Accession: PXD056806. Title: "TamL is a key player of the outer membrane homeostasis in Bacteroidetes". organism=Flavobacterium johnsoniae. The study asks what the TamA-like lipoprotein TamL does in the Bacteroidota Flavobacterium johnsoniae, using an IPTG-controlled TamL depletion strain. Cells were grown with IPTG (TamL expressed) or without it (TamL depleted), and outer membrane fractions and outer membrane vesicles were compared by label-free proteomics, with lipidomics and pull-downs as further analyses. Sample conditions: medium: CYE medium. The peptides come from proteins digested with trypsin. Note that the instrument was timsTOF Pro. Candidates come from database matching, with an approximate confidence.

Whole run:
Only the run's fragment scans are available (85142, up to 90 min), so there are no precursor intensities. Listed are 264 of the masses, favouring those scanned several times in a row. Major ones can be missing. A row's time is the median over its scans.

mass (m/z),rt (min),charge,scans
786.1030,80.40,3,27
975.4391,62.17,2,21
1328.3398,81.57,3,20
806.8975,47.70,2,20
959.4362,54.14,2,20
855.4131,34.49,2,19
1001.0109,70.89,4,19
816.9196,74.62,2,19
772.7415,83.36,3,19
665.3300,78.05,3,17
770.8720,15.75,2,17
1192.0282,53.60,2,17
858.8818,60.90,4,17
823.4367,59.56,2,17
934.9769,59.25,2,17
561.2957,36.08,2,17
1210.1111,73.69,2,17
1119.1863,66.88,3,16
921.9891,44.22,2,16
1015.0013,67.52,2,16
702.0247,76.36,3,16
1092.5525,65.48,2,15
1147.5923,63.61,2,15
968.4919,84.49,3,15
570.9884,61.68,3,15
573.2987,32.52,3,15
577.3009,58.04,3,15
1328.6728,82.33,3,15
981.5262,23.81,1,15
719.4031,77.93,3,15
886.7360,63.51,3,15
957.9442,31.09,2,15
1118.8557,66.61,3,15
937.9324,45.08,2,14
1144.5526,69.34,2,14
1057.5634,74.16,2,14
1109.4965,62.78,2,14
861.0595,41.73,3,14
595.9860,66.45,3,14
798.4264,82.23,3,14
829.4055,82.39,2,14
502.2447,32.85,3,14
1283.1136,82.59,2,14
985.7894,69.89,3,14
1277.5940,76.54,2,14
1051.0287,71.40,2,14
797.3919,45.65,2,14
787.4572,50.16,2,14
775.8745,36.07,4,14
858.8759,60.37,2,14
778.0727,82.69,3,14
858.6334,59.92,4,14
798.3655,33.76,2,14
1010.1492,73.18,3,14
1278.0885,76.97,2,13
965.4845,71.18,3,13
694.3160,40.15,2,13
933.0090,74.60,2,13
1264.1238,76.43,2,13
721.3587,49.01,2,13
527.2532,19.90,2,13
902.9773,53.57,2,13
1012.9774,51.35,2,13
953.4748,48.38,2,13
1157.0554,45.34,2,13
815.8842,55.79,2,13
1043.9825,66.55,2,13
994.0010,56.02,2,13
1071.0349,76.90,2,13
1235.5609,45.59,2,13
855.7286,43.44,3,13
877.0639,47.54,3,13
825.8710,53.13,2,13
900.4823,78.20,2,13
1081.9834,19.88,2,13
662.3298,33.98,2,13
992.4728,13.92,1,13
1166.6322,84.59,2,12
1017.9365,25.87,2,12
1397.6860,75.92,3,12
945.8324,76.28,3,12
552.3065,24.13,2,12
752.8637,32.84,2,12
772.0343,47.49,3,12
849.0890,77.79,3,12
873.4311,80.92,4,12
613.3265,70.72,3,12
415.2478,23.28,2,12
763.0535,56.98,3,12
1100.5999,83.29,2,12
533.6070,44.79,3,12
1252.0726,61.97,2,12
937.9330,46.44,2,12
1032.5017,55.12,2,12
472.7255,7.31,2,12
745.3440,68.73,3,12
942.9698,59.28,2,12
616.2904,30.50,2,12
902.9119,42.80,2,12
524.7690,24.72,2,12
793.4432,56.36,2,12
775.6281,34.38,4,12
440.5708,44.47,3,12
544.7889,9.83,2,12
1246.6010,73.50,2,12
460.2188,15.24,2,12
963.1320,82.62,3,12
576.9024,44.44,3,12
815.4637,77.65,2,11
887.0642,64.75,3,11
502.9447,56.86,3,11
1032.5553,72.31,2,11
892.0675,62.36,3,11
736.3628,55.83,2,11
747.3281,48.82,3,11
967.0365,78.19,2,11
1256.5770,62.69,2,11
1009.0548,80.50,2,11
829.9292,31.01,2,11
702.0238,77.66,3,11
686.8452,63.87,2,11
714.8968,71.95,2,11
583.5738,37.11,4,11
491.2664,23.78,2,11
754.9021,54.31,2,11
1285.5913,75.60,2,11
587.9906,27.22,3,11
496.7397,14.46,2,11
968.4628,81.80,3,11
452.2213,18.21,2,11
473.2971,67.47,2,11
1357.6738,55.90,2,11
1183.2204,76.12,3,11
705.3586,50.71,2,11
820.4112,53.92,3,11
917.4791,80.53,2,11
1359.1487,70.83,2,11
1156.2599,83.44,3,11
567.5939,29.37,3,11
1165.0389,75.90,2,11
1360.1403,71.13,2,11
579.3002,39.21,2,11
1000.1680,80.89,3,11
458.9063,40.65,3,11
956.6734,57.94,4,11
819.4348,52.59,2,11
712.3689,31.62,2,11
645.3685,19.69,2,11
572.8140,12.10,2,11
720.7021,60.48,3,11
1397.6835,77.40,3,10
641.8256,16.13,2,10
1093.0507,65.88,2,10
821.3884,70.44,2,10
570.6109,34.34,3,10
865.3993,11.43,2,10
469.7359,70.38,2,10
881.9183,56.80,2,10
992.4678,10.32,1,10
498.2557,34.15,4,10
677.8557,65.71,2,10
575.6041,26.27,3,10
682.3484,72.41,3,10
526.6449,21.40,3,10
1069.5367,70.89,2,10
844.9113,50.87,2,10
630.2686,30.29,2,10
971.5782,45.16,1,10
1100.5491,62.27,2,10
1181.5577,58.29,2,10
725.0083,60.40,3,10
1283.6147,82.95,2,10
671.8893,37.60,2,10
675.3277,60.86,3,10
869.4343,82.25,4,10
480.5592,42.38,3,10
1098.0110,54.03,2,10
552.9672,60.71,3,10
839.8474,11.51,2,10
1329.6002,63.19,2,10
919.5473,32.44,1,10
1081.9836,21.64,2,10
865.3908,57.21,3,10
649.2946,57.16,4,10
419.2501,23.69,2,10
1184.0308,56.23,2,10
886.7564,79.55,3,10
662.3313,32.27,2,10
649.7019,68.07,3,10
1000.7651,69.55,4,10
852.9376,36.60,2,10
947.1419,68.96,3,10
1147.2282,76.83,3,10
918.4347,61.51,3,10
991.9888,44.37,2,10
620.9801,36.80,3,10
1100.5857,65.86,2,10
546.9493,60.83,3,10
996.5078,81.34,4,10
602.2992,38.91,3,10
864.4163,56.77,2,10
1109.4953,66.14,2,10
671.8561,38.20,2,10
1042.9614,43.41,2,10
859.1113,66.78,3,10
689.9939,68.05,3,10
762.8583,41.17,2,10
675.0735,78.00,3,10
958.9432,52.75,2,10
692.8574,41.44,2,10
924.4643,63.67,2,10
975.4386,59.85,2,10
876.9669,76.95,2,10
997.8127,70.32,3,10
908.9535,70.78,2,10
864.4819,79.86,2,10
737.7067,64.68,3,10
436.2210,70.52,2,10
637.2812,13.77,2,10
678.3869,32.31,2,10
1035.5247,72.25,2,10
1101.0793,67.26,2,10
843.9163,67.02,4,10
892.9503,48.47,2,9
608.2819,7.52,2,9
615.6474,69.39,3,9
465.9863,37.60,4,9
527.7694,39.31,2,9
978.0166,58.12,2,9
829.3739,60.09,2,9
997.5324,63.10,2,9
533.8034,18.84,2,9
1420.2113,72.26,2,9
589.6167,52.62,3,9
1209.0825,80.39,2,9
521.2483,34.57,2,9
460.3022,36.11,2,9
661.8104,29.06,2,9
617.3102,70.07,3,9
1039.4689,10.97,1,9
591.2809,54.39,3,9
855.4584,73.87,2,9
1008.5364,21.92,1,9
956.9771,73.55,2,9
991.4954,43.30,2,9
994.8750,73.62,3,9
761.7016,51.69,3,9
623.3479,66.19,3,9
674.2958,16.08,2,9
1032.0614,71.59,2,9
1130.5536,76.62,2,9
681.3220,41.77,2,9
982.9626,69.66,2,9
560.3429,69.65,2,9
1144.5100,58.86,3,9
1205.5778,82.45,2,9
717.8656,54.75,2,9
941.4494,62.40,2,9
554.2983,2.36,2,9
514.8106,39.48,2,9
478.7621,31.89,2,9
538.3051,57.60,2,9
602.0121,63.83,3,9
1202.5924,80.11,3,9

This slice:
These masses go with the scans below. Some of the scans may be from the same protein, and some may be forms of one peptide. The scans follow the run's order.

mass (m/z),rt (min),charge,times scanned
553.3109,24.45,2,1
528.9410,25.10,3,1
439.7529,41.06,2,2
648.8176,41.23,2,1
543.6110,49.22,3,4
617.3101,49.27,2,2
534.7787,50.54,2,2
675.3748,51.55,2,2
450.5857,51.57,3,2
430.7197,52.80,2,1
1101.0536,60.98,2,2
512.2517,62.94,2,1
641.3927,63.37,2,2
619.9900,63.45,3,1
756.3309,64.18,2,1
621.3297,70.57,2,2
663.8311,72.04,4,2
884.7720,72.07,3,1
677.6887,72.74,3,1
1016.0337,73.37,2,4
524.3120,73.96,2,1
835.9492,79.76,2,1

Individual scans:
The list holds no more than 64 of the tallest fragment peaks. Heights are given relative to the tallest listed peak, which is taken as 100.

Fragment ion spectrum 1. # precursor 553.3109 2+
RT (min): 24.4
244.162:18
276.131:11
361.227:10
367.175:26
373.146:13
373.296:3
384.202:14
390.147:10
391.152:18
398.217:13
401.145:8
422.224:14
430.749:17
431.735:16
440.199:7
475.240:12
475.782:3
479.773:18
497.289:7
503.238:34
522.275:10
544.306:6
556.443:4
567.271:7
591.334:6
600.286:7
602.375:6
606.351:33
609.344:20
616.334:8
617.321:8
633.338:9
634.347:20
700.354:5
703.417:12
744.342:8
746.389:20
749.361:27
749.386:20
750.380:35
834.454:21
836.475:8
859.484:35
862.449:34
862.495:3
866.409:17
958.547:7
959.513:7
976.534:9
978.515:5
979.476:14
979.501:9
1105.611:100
Best candidate: FVIHHDIPK [confident]
Interpreted peaks: 244.162: y(2); 609.344: y(5); 746.389: y(6); 859.484: y(7); 958.547: y(8); 479.773: y(8)++; 497.289: b(4); 634.347: b(5); 749.361: b(6); 862.449: b(7); 431.735: b(7)++; 959.513: b(8); 591.334: y(5)-H2O; 616.334: b(5)-H2O; 606.351: a(5); 544.306: precursor-H2O++; 1105.611: precursor; 503.238: internal-IHHD

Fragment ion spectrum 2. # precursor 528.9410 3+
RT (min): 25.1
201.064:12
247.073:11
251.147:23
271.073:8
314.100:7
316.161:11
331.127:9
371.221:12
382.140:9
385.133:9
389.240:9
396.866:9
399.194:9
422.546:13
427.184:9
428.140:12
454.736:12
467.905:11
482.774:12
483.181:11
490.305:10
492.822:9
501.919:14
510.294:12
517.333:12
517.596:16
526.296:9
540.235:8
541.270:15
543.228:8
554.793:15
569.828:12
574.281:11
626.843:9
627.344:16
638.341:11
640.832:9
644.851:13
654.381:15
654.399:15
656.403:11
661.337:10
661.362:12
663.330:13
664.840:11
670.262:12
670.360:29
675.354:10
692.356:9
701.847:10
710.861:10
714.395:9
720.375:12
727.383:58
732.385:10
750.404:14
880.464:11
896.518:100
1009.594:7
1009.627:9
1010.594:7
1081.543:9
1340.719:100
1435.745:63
Best candidate: MNSNEIEIHKELK [confident]
Interpreted peaks: 389.240: y(3); 517.333: y(4); 654.399: y(5); 896.518: y(7); 1009.594: y(8); 569.828: y(9)++; 626.843: y(10)++; 670.360: y(11)++; 727.383: y(12)++; 661.362: y(11)-H2O++; 1435.745: y(12)-H2O; 710.861: b(12)-H2O++; 1010.594: y(8) isotope

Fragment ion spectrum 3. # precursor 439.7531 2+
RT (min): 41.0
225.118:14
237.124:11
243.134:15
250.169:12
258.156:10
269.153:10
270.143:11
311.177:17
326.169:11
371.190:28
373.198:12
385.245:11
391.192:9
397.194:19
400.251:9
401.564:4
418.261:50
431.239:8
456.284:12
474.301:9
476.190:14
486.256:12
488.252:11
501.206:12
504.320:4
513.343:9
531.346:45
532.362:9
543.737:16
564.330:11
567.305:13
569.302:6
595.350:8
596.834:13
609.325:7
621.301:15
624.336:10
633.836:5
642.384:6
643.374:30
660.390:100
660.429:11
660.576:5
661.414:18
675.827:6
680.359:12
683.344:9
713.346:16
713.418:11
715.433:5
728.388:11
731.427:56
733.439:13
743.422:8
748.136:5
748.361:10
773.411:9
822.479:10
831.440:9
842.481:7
Best candidate: FAEIGITK [confident]
Interpreted peaks: 418.261: y(4); 531.346: y(5); 660.390: y(6); 731.427: y(7); 400.251: y(4)-H2O; 513.343: y(5)-H2O; 642.384: y(6)-H2O; 643.374: y(6)-NH3; 713.418: y(7)-H2O; 431.239: precursor-NH3++; 371.190: internal-AEIG; 385.245: internal-IGIT

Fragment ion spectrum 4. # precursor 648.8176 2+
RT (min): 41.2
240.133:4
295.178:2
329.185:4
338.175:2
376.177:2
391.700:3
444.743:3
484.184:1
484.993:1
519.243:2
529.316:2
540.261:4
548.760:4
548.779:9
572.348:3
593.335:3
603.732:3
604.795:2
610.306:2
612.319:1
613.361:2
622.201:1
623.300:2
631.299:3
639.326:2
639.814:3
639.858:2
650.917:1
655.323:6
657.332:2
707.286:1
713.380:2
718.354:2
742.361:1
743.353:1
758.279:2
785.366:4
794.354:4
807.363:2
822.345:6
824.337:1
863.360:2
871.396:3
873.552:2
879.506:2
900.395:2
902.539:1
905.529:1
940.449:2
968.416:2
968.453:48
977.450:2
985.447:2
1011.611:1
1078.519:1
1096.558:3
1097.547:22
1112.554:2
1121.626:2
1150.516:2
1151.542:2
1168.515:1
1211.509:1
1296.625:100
Best candidate: no reliable match

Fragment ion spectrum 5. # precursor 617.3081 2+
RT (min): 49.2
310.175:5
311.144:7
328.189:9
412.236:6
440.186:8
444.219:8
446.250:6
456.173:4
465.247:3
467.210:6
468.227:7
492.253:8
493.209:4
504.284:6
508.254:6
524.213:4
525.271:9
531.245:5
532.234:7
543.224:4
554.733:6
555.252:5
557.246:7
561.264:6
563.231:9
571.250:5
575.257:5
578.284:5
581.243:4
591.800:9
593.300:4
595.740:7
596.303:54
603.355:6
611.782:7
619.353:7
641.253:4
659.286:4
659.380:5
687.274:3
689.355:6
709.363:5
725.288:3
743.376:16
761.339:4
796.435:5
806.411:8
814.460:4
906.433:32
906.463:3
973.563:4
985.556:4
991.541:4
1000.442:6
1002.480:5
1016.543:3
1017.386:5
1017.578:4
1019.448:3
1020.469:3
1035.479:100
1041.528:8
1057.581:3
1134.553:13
Best candidate: VVEYFANYTK [confident]
Interpreted peaks: 525.271: y(4); 596.303: y(5); 743.376: y(6); 906.433: y(7); 1035.479: y(8); 1134.553: y(9); 328.189: b(3); 709.363: b(6); 578.284: y(5)-H2O; 310.175: b(3)-H2O; 440.186: internal-EYF

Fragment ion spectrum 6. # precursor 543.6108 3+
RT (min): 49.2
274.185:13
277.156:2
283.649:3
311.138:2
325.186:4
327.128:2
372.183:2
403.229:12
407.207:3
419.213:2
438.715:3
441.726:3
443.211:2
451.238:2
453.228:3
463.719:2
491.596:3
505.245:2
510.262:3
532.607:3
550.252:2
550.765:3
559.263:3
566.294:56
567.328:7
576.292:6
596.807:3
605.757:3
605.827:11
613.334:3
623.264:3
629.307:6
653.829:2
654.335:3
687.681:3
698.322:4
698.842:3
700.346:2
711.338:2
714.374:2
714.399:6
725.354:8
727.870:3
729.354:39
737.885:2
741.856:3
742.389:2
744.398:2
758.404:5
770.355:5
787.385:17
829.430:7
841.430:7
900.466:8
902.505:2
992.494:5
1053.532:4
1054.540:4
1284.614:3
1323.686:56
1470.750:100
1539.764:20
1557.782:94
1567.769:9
Best candidate: ASFNRPNLYYEVR [confident]
Interpreted peaks: 274.185: y(2); 403.229: y(3); 566.294: y(4); 283.649: y(4)++; 729.354: y(5); 1053.532: y(8); 1323.686: y(10); 1470.750: y(11); 1557.782: y(12); 576.292: b(5); 787.385: b(7); 900.466: b(8); 727.870: b(12)++; 711.338: y(5)-H2O; 596.807: y(9)-NH3++; 653.829: y(10)-NH3++; 1539.764: y(12)-H2O; 559.263: b(5)-NH3; 770.355: b(7)-NH3; 441.726: b(8)-H2O++; 277.156: internal-LY; 325.186: internal-PNL; 654.335: y(10)-NH3++ isotope; 1054.540: y(8) isotope

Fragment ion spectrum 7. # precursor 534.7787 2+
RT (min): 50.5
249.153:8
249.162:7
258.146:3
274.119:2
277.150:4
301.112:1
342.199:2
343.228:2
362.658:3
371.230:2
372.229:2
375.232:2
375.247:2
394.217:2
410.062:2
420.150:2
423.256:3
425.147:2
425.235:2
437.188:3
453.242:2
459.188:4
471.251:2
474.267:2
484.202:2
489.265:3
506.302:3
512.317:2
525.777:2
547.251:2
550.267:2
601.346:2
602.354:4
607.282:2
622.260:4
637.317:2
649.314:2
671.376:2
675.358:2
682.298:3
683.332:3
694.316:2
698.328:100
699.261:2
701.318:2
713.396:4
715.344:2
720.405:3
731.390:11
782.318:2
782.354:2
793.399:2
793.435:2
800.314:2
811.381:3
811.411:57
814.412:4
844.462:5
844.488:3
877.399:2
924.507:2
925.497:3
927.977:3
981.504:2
Best candidate: SGIIYC(cam)LSR [confident]
Interpreted peaks: 375.232: y(3); 698.328: y(5); 811.411: y(6); 924.507: y(7); 981.504: y(8); 258.146: b(3); 371.230: b(4); 694.316: b(6); 793.399: y(6)-H2O; 525.777: precursor-H2O++; 274.119: internal-C(cam)L; 437.188: internal-IYC(cam); 550.267: internal-IIYC(cam)

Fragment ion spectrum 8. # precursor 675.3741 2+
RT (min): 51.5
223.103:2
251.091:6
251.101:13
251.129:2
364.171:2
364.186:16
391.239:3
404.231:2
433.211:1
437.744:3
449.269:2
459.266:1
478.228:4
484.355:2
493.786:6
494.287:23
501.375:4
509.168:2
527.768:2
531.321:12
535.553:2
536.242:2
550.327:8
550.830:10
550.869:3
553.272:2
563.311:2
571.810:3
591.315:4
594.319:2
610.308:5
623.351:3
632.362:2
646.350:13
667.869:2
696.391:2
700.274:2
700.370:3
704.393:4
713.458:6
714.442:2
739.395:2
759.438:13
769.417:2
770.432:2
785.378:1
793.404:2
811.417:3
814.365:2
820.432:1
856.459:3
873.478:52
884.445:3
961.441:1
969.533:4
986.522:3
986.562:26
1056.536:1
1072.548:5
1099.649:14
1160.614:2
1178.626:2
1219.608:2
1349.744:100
Best candidate: SYIINIDKVER [confident]
Interpreted peaks: 531.321: y(4); 646.350: y(5); 759.438: y(6); 873.478: y(7); 986.562: y(8); 493.786: y(8)++; 1099.649: y(9); 550.327: y(9)++; 251.101: b(2); 364.186: b(3); 591.315: b(5); 704.393: b(6); 856.459: y(7)-NH3; 969.533: y(8)-NH3; 623.351: y(10)-NH3++; 459.266: b(4)-H2O; 1349.744: precursor; 550.830: y(9)++ isotope
Likely interfering peptide: MFDDEPDKILK, 2+, precursor 675.84. Ions: 501.375: y(4); 509.168: b(4); 713.458: y(6); 1072.548: y(9)

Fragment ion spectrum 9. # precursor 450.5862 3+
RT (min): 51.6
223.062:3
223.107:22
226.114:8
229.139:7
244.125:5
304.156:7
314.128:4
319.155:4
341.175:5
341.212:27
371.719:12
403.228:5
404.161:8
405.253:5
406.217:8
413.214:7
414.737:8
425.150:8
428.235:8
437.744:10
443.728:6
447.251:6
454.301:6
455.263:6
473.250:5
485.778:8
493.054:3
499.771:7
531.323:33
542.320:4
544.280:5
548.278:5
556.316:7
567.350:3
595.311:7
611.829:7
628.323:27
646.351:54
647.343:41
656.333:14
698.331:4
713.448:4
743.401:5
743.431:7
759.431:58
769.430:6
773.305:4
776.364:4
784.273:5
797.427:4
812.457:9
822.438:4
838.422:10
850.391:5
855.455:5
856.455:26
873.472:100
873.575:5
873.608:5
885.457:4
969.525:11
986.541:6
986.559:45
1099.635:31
The same neutral mass as scan 8, at another charge and at about the same time. The peaks in common include that scan's y(4), y(5), y(6), y(7), y(8) and y(9).
Best candidate: SYIINIDKVER [confident]
Interpreted peaks: 304.156: y(2); 403.228: y(3); 531.323: y(4); 646.351: y(5); 759.431: y(6); 873.472: y(7); 986.559: y(8); 1099.635: y(9); 855.455: y(7)-H2O; 856.455: y(7)-NH3; 428.235: y(7)-H2O++; 969.525: y(8)-NH3; 223.107: a(2); 454.301: internal-IINI

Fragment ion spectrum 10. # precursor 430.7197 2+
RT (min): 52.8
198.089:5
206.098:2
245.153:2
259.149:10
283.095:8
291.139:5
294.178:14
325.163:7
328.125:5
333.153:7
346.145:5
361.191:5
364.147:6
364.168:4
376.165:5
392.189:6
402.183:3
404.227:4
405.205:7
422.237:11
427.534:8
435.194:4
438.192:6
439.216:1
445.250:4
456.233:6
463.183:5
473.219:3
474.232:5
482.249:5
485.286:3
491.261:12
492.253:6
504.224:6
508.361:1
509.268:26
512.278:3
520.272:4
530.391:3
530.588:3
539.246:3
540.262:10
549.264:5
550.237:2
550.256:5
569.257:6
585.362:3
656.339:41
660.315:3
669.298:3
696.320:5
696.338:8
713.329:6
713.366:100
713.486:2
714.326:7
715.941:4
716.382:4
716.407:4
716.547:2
Best candidate: FGFSQFK [confident]
Interpreted peaks: 294.178: y(2); 422.237: y(3); 509.268: y(4); 656.339: y(5); 713.366: y(6); 714.326: b(6); 404.227: y(3)-H2O; 405.205: y(3)-NH3; 491.261: y(4)-H2O; 492.253: y(4)-NH3; 696.338: y(6)-NH3; 550.237: b(5)-NH3; 696.320: b(6)-H2O

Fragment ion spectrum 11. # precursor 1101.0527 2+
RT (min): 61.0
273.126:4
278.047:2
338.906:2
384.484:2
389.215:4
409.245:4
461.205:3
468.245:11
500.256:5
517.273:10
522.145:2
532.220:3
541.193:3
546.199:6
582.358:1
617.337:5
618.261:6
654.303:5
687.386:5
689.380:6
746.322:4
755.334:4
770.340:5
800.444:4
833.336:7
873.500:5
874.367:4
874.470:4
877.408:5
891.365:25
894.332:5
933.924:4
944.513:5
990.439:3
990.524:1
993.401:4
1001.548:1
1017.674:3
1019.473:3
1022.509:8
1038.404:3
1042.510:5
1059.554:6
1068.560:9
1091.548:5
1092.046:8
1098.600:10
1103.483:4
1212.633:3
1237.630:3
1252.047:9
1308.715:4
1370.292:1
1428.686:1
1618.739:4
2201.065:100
Best candidate: unknown

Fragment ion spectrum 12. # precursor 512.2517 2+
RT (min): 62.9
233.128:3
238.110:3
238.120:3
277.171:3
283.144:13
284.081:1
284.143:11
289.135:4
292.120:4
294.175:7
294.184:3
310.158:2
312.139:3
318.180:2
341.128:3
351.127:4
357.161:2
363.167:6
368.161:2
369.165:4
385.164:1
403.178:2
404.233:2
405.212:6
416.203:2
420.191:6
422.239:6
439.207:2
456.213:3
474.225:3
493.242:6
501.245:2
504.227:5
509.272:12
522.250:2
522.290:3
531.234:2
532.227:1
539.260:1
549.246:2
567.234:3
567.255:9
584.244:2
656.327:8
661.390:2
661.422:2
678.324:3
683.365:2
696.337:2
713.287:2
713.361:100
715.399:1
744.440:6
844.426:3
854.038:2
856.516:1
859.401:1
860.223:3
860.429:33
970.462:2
Against scan 10, this peptide measures about 163.06 Da heavier. Recurring here: that scan's y(2), y(3), y(4) and y(6).
Best candidate: YFGFSQFK [confident]
Interpreted peaks: 294.184: y(2); 422.239: y(3); 509.272: y(4); 713.361: y(6); 860.429: y(7); 368.161: b(3); 405.212: y(3)-NH3; 696.337: y(6)-NH3; 584.244: b(5)-H2O; 713.287: b(6)-NH3; 283.144: a(2); 363.167: internal-FSQ

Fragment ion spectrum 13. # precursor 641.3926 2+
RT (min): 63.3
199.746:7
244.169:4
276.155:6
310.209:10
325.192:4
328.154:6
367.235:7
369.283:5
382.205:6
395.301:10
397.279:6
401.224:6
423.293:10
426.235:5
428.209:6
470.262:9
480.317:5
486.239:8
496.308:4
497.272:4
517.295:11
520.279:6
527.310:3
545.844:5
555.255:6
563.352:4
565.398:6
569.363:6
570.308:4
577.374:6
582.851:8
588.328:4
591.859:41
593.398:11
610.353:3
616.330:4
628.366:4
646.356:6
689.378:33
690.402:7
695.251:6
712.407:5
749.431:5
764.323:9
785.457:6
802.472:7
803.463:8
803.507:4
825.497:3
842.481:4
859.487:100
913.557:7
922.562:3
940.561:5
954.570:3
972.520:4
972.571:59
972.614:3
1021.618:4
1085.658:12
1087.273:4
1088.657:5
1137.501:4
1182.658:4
Best candidate: VPIIGLTATATPK [confident]
Interpreted peaks: 244.169: y(2); 517.295: y(5); 588.328: y(6); 689.378: y(7); 802.472: y(8); 859.487: y(9); 972.571: y(10); 1085.658: y(11); 591.859: y(12)++; 310.209: b(3); 423.293: b(4); 480.317: b(5); 593.398: b(6); 954.570: y(10)-H2O; 582.851: y(12)-H2O++; 395.301: a(4); 397.279: internal-IIGL

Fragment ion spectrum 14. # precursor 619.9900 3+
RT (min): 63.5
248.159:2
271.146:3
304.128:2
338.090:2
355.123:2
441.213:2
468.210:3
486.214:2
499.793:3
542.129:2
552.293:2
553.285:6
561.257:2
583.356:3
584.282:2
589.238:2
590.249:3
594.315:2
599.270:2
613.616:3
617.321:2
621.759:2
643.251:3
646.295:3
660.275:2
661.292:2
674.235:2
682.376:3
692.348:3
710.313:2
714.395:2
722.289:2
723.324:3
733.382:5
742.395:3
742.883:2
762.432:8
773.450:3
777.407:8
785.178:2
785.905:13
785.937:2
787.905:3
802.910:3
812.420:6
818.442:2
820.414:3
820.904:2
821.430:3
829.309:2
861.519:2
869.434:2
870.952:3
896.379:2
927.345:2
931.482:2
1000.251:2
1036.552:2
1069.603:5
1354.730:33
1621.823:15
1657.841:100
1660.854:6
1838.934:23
Best candidate: SLSSEN(deam)GIAHVLNSSLTK [fairly confident]
Interpreted peaks: 248.159: y(2); 762.432: y(7); 861.519: y(8); 499.793: y(9)++; 1069.603: y(10); 1354.730: y(13); 742.395: y(14)++; 785.905: y(15)++; 1657.841: y(16); 553.285: y(16)+++; 733.382: y(14)-H2O++; 777.407: y(15)-NH3++; 820.414: y(16)-H2O++; 820.904: y(16)-NH3++; 486.214: b(5)-H2O

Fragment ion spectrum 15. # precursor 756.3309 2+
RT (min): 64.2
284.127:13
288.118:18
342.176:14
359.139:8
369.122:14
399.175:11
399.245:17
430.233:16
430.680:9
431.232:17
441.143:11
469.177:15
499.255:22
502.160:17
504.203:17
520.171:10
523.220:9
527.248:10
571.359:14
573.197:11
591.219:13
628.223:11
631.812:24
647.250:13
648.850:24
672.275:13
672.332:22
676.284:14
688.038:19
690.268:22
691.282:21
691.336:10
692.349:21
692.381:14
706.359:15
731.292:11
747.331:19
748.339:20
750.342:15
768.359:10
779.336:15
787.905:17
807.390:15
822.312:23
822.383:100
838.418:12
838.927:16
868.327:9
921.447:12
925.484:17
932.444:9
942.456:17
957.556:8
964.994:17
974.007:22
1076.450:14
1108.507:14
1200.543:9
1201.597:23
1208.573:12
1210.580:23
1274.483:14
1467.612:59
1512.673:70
Best candidate: N(deam)GMTDAVMFNPEGK [fairly confident]
Interpreted peaks: 430.233: y(4); 691.336: y(6); 822.383: y(7); 921.447: y(8); 1208.573: y(11); 520.171: b(5); 591.219: b(6); 690.268: b(7); 527.248: y(5)-NH3; 502.160: b(5)-H2O; 573.197: b(6)-H2O; 672.275: b(7)-H2O; 747.331: precursor-H2O++; 284.127: internal-PEG; 288.118: internal-TDA

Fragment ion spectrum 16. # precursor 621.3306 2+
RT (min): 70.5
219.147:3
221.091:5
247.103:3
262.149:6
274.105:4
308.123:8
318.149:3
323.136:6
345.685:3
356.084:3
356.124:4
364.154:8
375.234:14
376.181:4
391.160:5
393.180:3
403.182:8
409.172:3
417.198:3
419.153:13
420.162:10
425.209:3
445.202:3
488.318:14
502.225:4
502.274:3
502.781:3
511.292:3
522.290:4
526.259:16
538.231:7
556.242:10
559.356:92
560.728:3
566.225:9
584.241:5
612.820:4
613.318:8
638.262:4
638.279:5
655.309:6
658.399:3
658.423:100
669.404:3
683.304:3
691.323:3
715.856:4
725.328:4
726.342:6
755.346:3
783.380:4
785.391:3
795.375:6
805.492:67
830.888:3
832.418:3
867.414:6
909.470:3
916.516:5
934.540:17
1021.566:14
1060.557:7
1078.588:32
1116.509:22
Best candidate: YGSEFVALISR [confident]
Interpreted peaks: 262.149: y(2); 375.234: y(3); 488.318: y(4); 559.356: y(5); 658.423: y(6); 805.492: y(7); 934.540: y(8); 1021.566: y(9); 511.292: y(9)++; 1078.588: y(10); 221.091: b(2); 308.123: b(3); 584.241: b(5); 683.304: b(6); 916.516: y(8)-H2O; 419.153: b(4)-H2O; 566.225: b(5)-H2O; 556.242: a(5); 655.309: a(6); 612.820: precursor-NH3++; 274.105: internal-GSE

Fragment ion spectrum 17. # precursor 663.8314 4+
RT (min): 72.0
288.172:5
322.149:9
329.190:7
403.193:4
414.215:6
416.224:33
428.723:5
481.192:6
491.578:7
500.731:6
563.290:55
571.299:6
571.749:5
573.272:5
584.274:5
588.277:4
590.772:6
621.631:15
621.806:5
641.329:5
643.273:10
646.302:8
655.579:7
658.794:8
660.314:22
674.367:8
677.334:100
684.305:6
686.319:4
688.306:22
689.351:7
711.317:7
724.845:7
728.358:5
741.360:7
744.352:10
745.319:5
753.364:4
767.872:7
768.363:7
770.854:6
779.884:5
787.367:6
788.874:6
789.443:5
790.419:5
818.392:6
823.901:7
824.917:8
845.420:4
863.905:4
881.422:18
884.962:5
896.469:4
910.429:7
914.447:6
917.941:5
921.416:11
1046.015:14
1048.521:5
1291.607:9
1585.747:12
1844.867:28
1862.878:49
Best candidate: YLYDHLDKDQLEIDTINFSGPR [fairly confident]
Interpreted peaks: 329.190: y(3); 416.224: y(4); 563.290: y(5); 677.334: y(6); 790.419: y(7); 403.193: b(6)++; 1048.521: b(8); 1291.607: b(10); 646.302: b(10)++; 823.901: b(13)++; 881.422: b(14)++; 1862.878: b(15); 621.631: b(15)+++; 660.314: y(6)-NH3; 787.367: b(6)-H2O; 573.272: b(9)-H2O++; 1844.867: b(15)-H2O

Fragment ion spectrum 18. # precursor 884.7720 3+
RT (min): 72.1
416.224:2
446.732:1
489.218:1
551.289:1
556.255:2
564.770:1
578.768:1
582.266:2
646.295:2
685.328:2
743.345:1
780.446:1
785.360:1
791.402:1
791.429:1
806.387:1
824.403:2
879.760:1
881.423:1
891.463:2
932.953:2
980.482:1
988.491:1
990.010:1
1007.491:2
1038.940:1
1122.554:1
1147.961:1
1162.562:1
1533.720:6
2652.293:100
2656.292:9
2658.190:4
The same neutral mass as scan 17, at another charge and at about the same time. The peaks in common include that scan's b(10)++, b(14)++ and y(4).
Best candidate: YLYDHLDKDQLEIDTINFSGPR [fairly confident]
Interpreted peaks: 416.224: y(4); 891.463: y(8); 582.266: b(9)++; 646.295: b(10)++; 1533.720: b(12); 881.423: b(14)++; 988.491: b(16)++; 1162.562: b(19)++; 551.289: y(10)-H2O++; 2652.293: precursor

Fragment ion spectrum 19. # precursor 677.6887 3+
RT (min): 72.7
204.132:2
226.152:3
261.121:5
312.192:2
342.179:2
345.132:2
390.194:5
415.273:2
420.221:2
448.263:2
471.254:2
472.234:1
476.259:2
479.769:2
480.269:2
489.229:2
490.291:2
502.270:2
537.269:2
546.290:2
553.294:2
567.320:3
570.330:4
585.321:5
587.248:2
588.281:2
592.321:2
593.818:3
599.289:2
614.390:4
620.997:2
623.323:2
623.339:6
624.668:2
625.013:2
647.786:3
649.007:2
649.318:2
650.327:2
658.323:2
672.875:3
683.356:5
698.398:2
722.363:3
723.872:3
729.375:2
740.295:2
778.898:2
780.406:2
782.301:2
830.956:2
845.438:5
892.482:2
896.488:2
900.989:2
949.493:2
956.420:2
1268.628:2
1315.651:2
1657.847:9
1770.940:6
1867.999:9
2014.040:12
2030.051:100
Best candidate: YPITLQELYNIHGVGEGK [confident]
Interpreted peaks: 204.132: y(2); 390.194: y(4); 546.290: y(6); 683.356: y(7); 342.179: y(7)++; 537.269: y(10)++; 593.818: y(11)++; 1315.651: y(12); 658.323: y(12)++; 722.363: y(13)++; 778.898: y(14)++; 1657.847: y(15); 1770.940: y(16); 1867.999: y(17); 261.121: b(2); 845.438: b(7); 471.254: y(5)-H2O; 472.234: y(5)-NH3; 649.318: y(12)-H2O++; 570.330: b(5)-H2O; 698.398: b(6)-H2O; 312.192: internal-PIT

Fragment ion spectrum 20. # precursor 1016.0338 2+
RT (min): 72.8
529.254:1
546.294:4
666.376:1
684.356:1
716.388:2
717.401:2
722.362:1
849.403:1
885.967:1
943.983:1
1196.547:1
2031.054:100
Best candidate: YPITLQELYNIHGVGEGK [tentative]
Interpreted peaks: 546.294: y(6); 722.362: y(13)++; 885.967: y(16)++; 716.388: b(6); 529.254: y(6)-NH3; 2031.054: precursor

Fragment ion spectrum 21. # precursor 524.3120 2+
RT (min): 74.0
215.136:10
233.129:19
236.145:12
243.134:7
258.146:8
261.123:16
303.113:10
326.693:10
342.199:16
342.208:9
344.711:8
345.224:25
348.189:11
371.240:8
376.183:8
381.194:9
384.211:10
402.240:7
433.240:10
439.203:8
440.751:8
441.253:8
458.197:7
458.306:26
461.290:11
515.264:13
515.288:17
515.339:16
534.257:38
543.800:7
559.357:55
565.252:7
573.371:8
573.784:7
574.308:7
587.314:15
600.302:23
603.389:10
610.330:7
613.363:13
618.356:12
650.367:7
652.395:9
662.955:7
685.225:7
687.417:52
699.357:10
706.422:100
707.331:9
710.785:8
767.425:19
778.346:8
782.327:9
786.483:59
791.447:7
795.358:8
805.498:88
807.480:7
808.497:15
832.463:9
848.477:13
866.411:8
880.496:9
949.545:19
Best candidate: EIVFTLIGR [confident]
Interpreted peaks: 345.224: y(3); 458.306: y(4); 559.357: y(5); 706.422: y(6); 805.498: y(7); 243.134: b(2); 342.199: b(3); 344.711: y(6)-H2O++; 215.136: a(2); 348.189: internal-VFT

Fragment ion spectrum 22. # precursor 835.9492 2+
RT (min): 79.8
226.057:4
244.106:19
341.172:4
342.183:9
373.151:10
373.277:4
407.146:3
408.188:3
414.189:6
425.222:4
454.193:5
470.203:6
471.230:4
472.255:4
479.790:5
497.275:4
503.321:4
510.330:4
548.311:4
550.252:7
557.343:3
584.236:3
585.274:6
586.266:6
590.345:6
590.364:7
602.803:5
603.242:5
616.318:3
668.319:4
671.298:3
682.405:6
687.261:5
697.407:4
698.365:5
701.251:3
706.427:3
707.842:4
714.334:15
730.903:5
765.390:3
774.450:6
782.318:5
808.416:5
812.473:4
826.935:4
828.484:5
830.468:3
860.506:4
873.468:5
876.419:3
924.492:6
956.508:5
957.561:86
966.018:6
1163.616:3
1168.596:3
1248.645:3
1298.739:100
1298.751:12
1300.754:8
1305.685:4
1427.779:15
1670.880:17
Best candidate: GWEPMLPTGISEIIK [fairly confident]
Interpreted peaks: 373.277: y(3); 860.506: y(8); 957.561: y(9); 1298.739: y(12); 1427.779: y(13); 244.106: b(2); 373.151: b(3); 470.203: b(4); 714.334: b(6); 826.935: precursor-H2O++; 1670.880: precursor; 342.183: internal-PML; 471.230: internal-EPML

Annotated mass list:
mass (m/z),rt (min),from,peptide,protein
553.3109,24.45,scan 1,FVIHHDIPK,DNA helicase RecQ (A5FNA4)
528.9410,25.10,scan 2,MNSNEIEIHKELK,DNA helicase RecQ (A5FNA4)
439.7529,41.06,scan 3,FAEIGITK,"Two component transcriptional regulator, LytTR family (A5FE78)"
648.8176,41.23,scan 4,not assigned,-
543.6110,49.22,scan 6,ASFNRPNLYYEVR,DNA helicase RecQ (A5FNA4)
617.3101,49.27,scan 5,VVEYFANYTK,Nicotinate-nucleotide adenylyltransferase (A5FH54)
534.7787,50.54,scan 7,SGIIYC(cam)LSR,DNA helicase RecQ (A5FNA4)
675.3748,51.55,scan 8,SYIINIDKVER,"Two component transcriptional regulator, LytTR family (A5FE78)"
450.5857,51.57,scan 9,SYIINIDKVER,"Two component transcriptional regulator, LytTR family (A5FE78)"
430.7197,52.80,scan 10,FGFSQFK,DNA helicase RecQ (A5FNA4)
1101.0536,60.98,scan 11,not assigned,-
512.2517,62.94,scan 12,YFGFSQFK,DNA helicase RecQ (A5FNA4)
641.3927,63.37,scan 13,VPIIGLTATATPK,DNA helicase RecQ (A5FNA4)
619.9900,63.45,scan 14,SLSSEN(deam)GIAHVLNSSLTK,DNA helicase RecQ (A5FNA4)
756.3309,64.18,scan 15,N(deam)GMTDAVMFNPEGK,Nicotinate-nucleotide adenylyltransferase (A5FH54)
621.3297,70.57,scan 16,YGSEFVALISR,DNA helicase RecQ (A5FNA4)
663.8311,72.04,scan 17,YLYDHLDKDQLEIDTINFSGPR,Nicotinate-nucleotide adenylyltransferase (A5FH54)
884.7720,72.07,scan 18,YLYDHLDKDQLEIDTINFSGPR,Nicotinate-nucleotide adenylyltransferase (A5FH54)
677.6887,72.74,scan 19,YPITLQELYNIHGVGEGK,DNA helicase RecQ (A5FNA4)
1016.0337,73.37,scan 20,YPITLQELYNIHGVGEGK (uncertain),"DNA helicase RecQ (A5FNA4), if the peptide is right"
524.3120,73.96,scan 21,EIVFTLIGR,DNA helicase RecQ (A5FNA4)
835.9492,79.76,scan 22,GWEPMLPTGISEIIK,Nicotinate-nucleotide adenylyltransferase (A5FH54)

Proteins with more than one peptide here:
- Scans 1, 2, 6, 7, 10, 12, 13, 14, 16, 19 and 21: 11 peptides of DNA helicase RecQ (Fjoh_0281, A5FNA4). These scans cover residues 1-13, 15-22, 82-99, 173-185, 204-216, 237-245, 306-314, 436-444, 575-592 and 596-606 of its 731 residues. Scan 20 may belong here too.
- Scans 3, 8 and 9: 2 peptides of Two component transcriptional regulator, LytTR family (Fjoh_3483, A5FE78). These scans cover residues 191-201 and 206-213 of its 231 residues.
- Scans 5, 15, 17, 18 and 22: 4 peptides of Nicotinate-nucleotide adenylyltransferase (Fjoh_2441, A5FH54). These scans cover residues 193-214, 230-243, 339-348 and 455-469 of its 486 residues.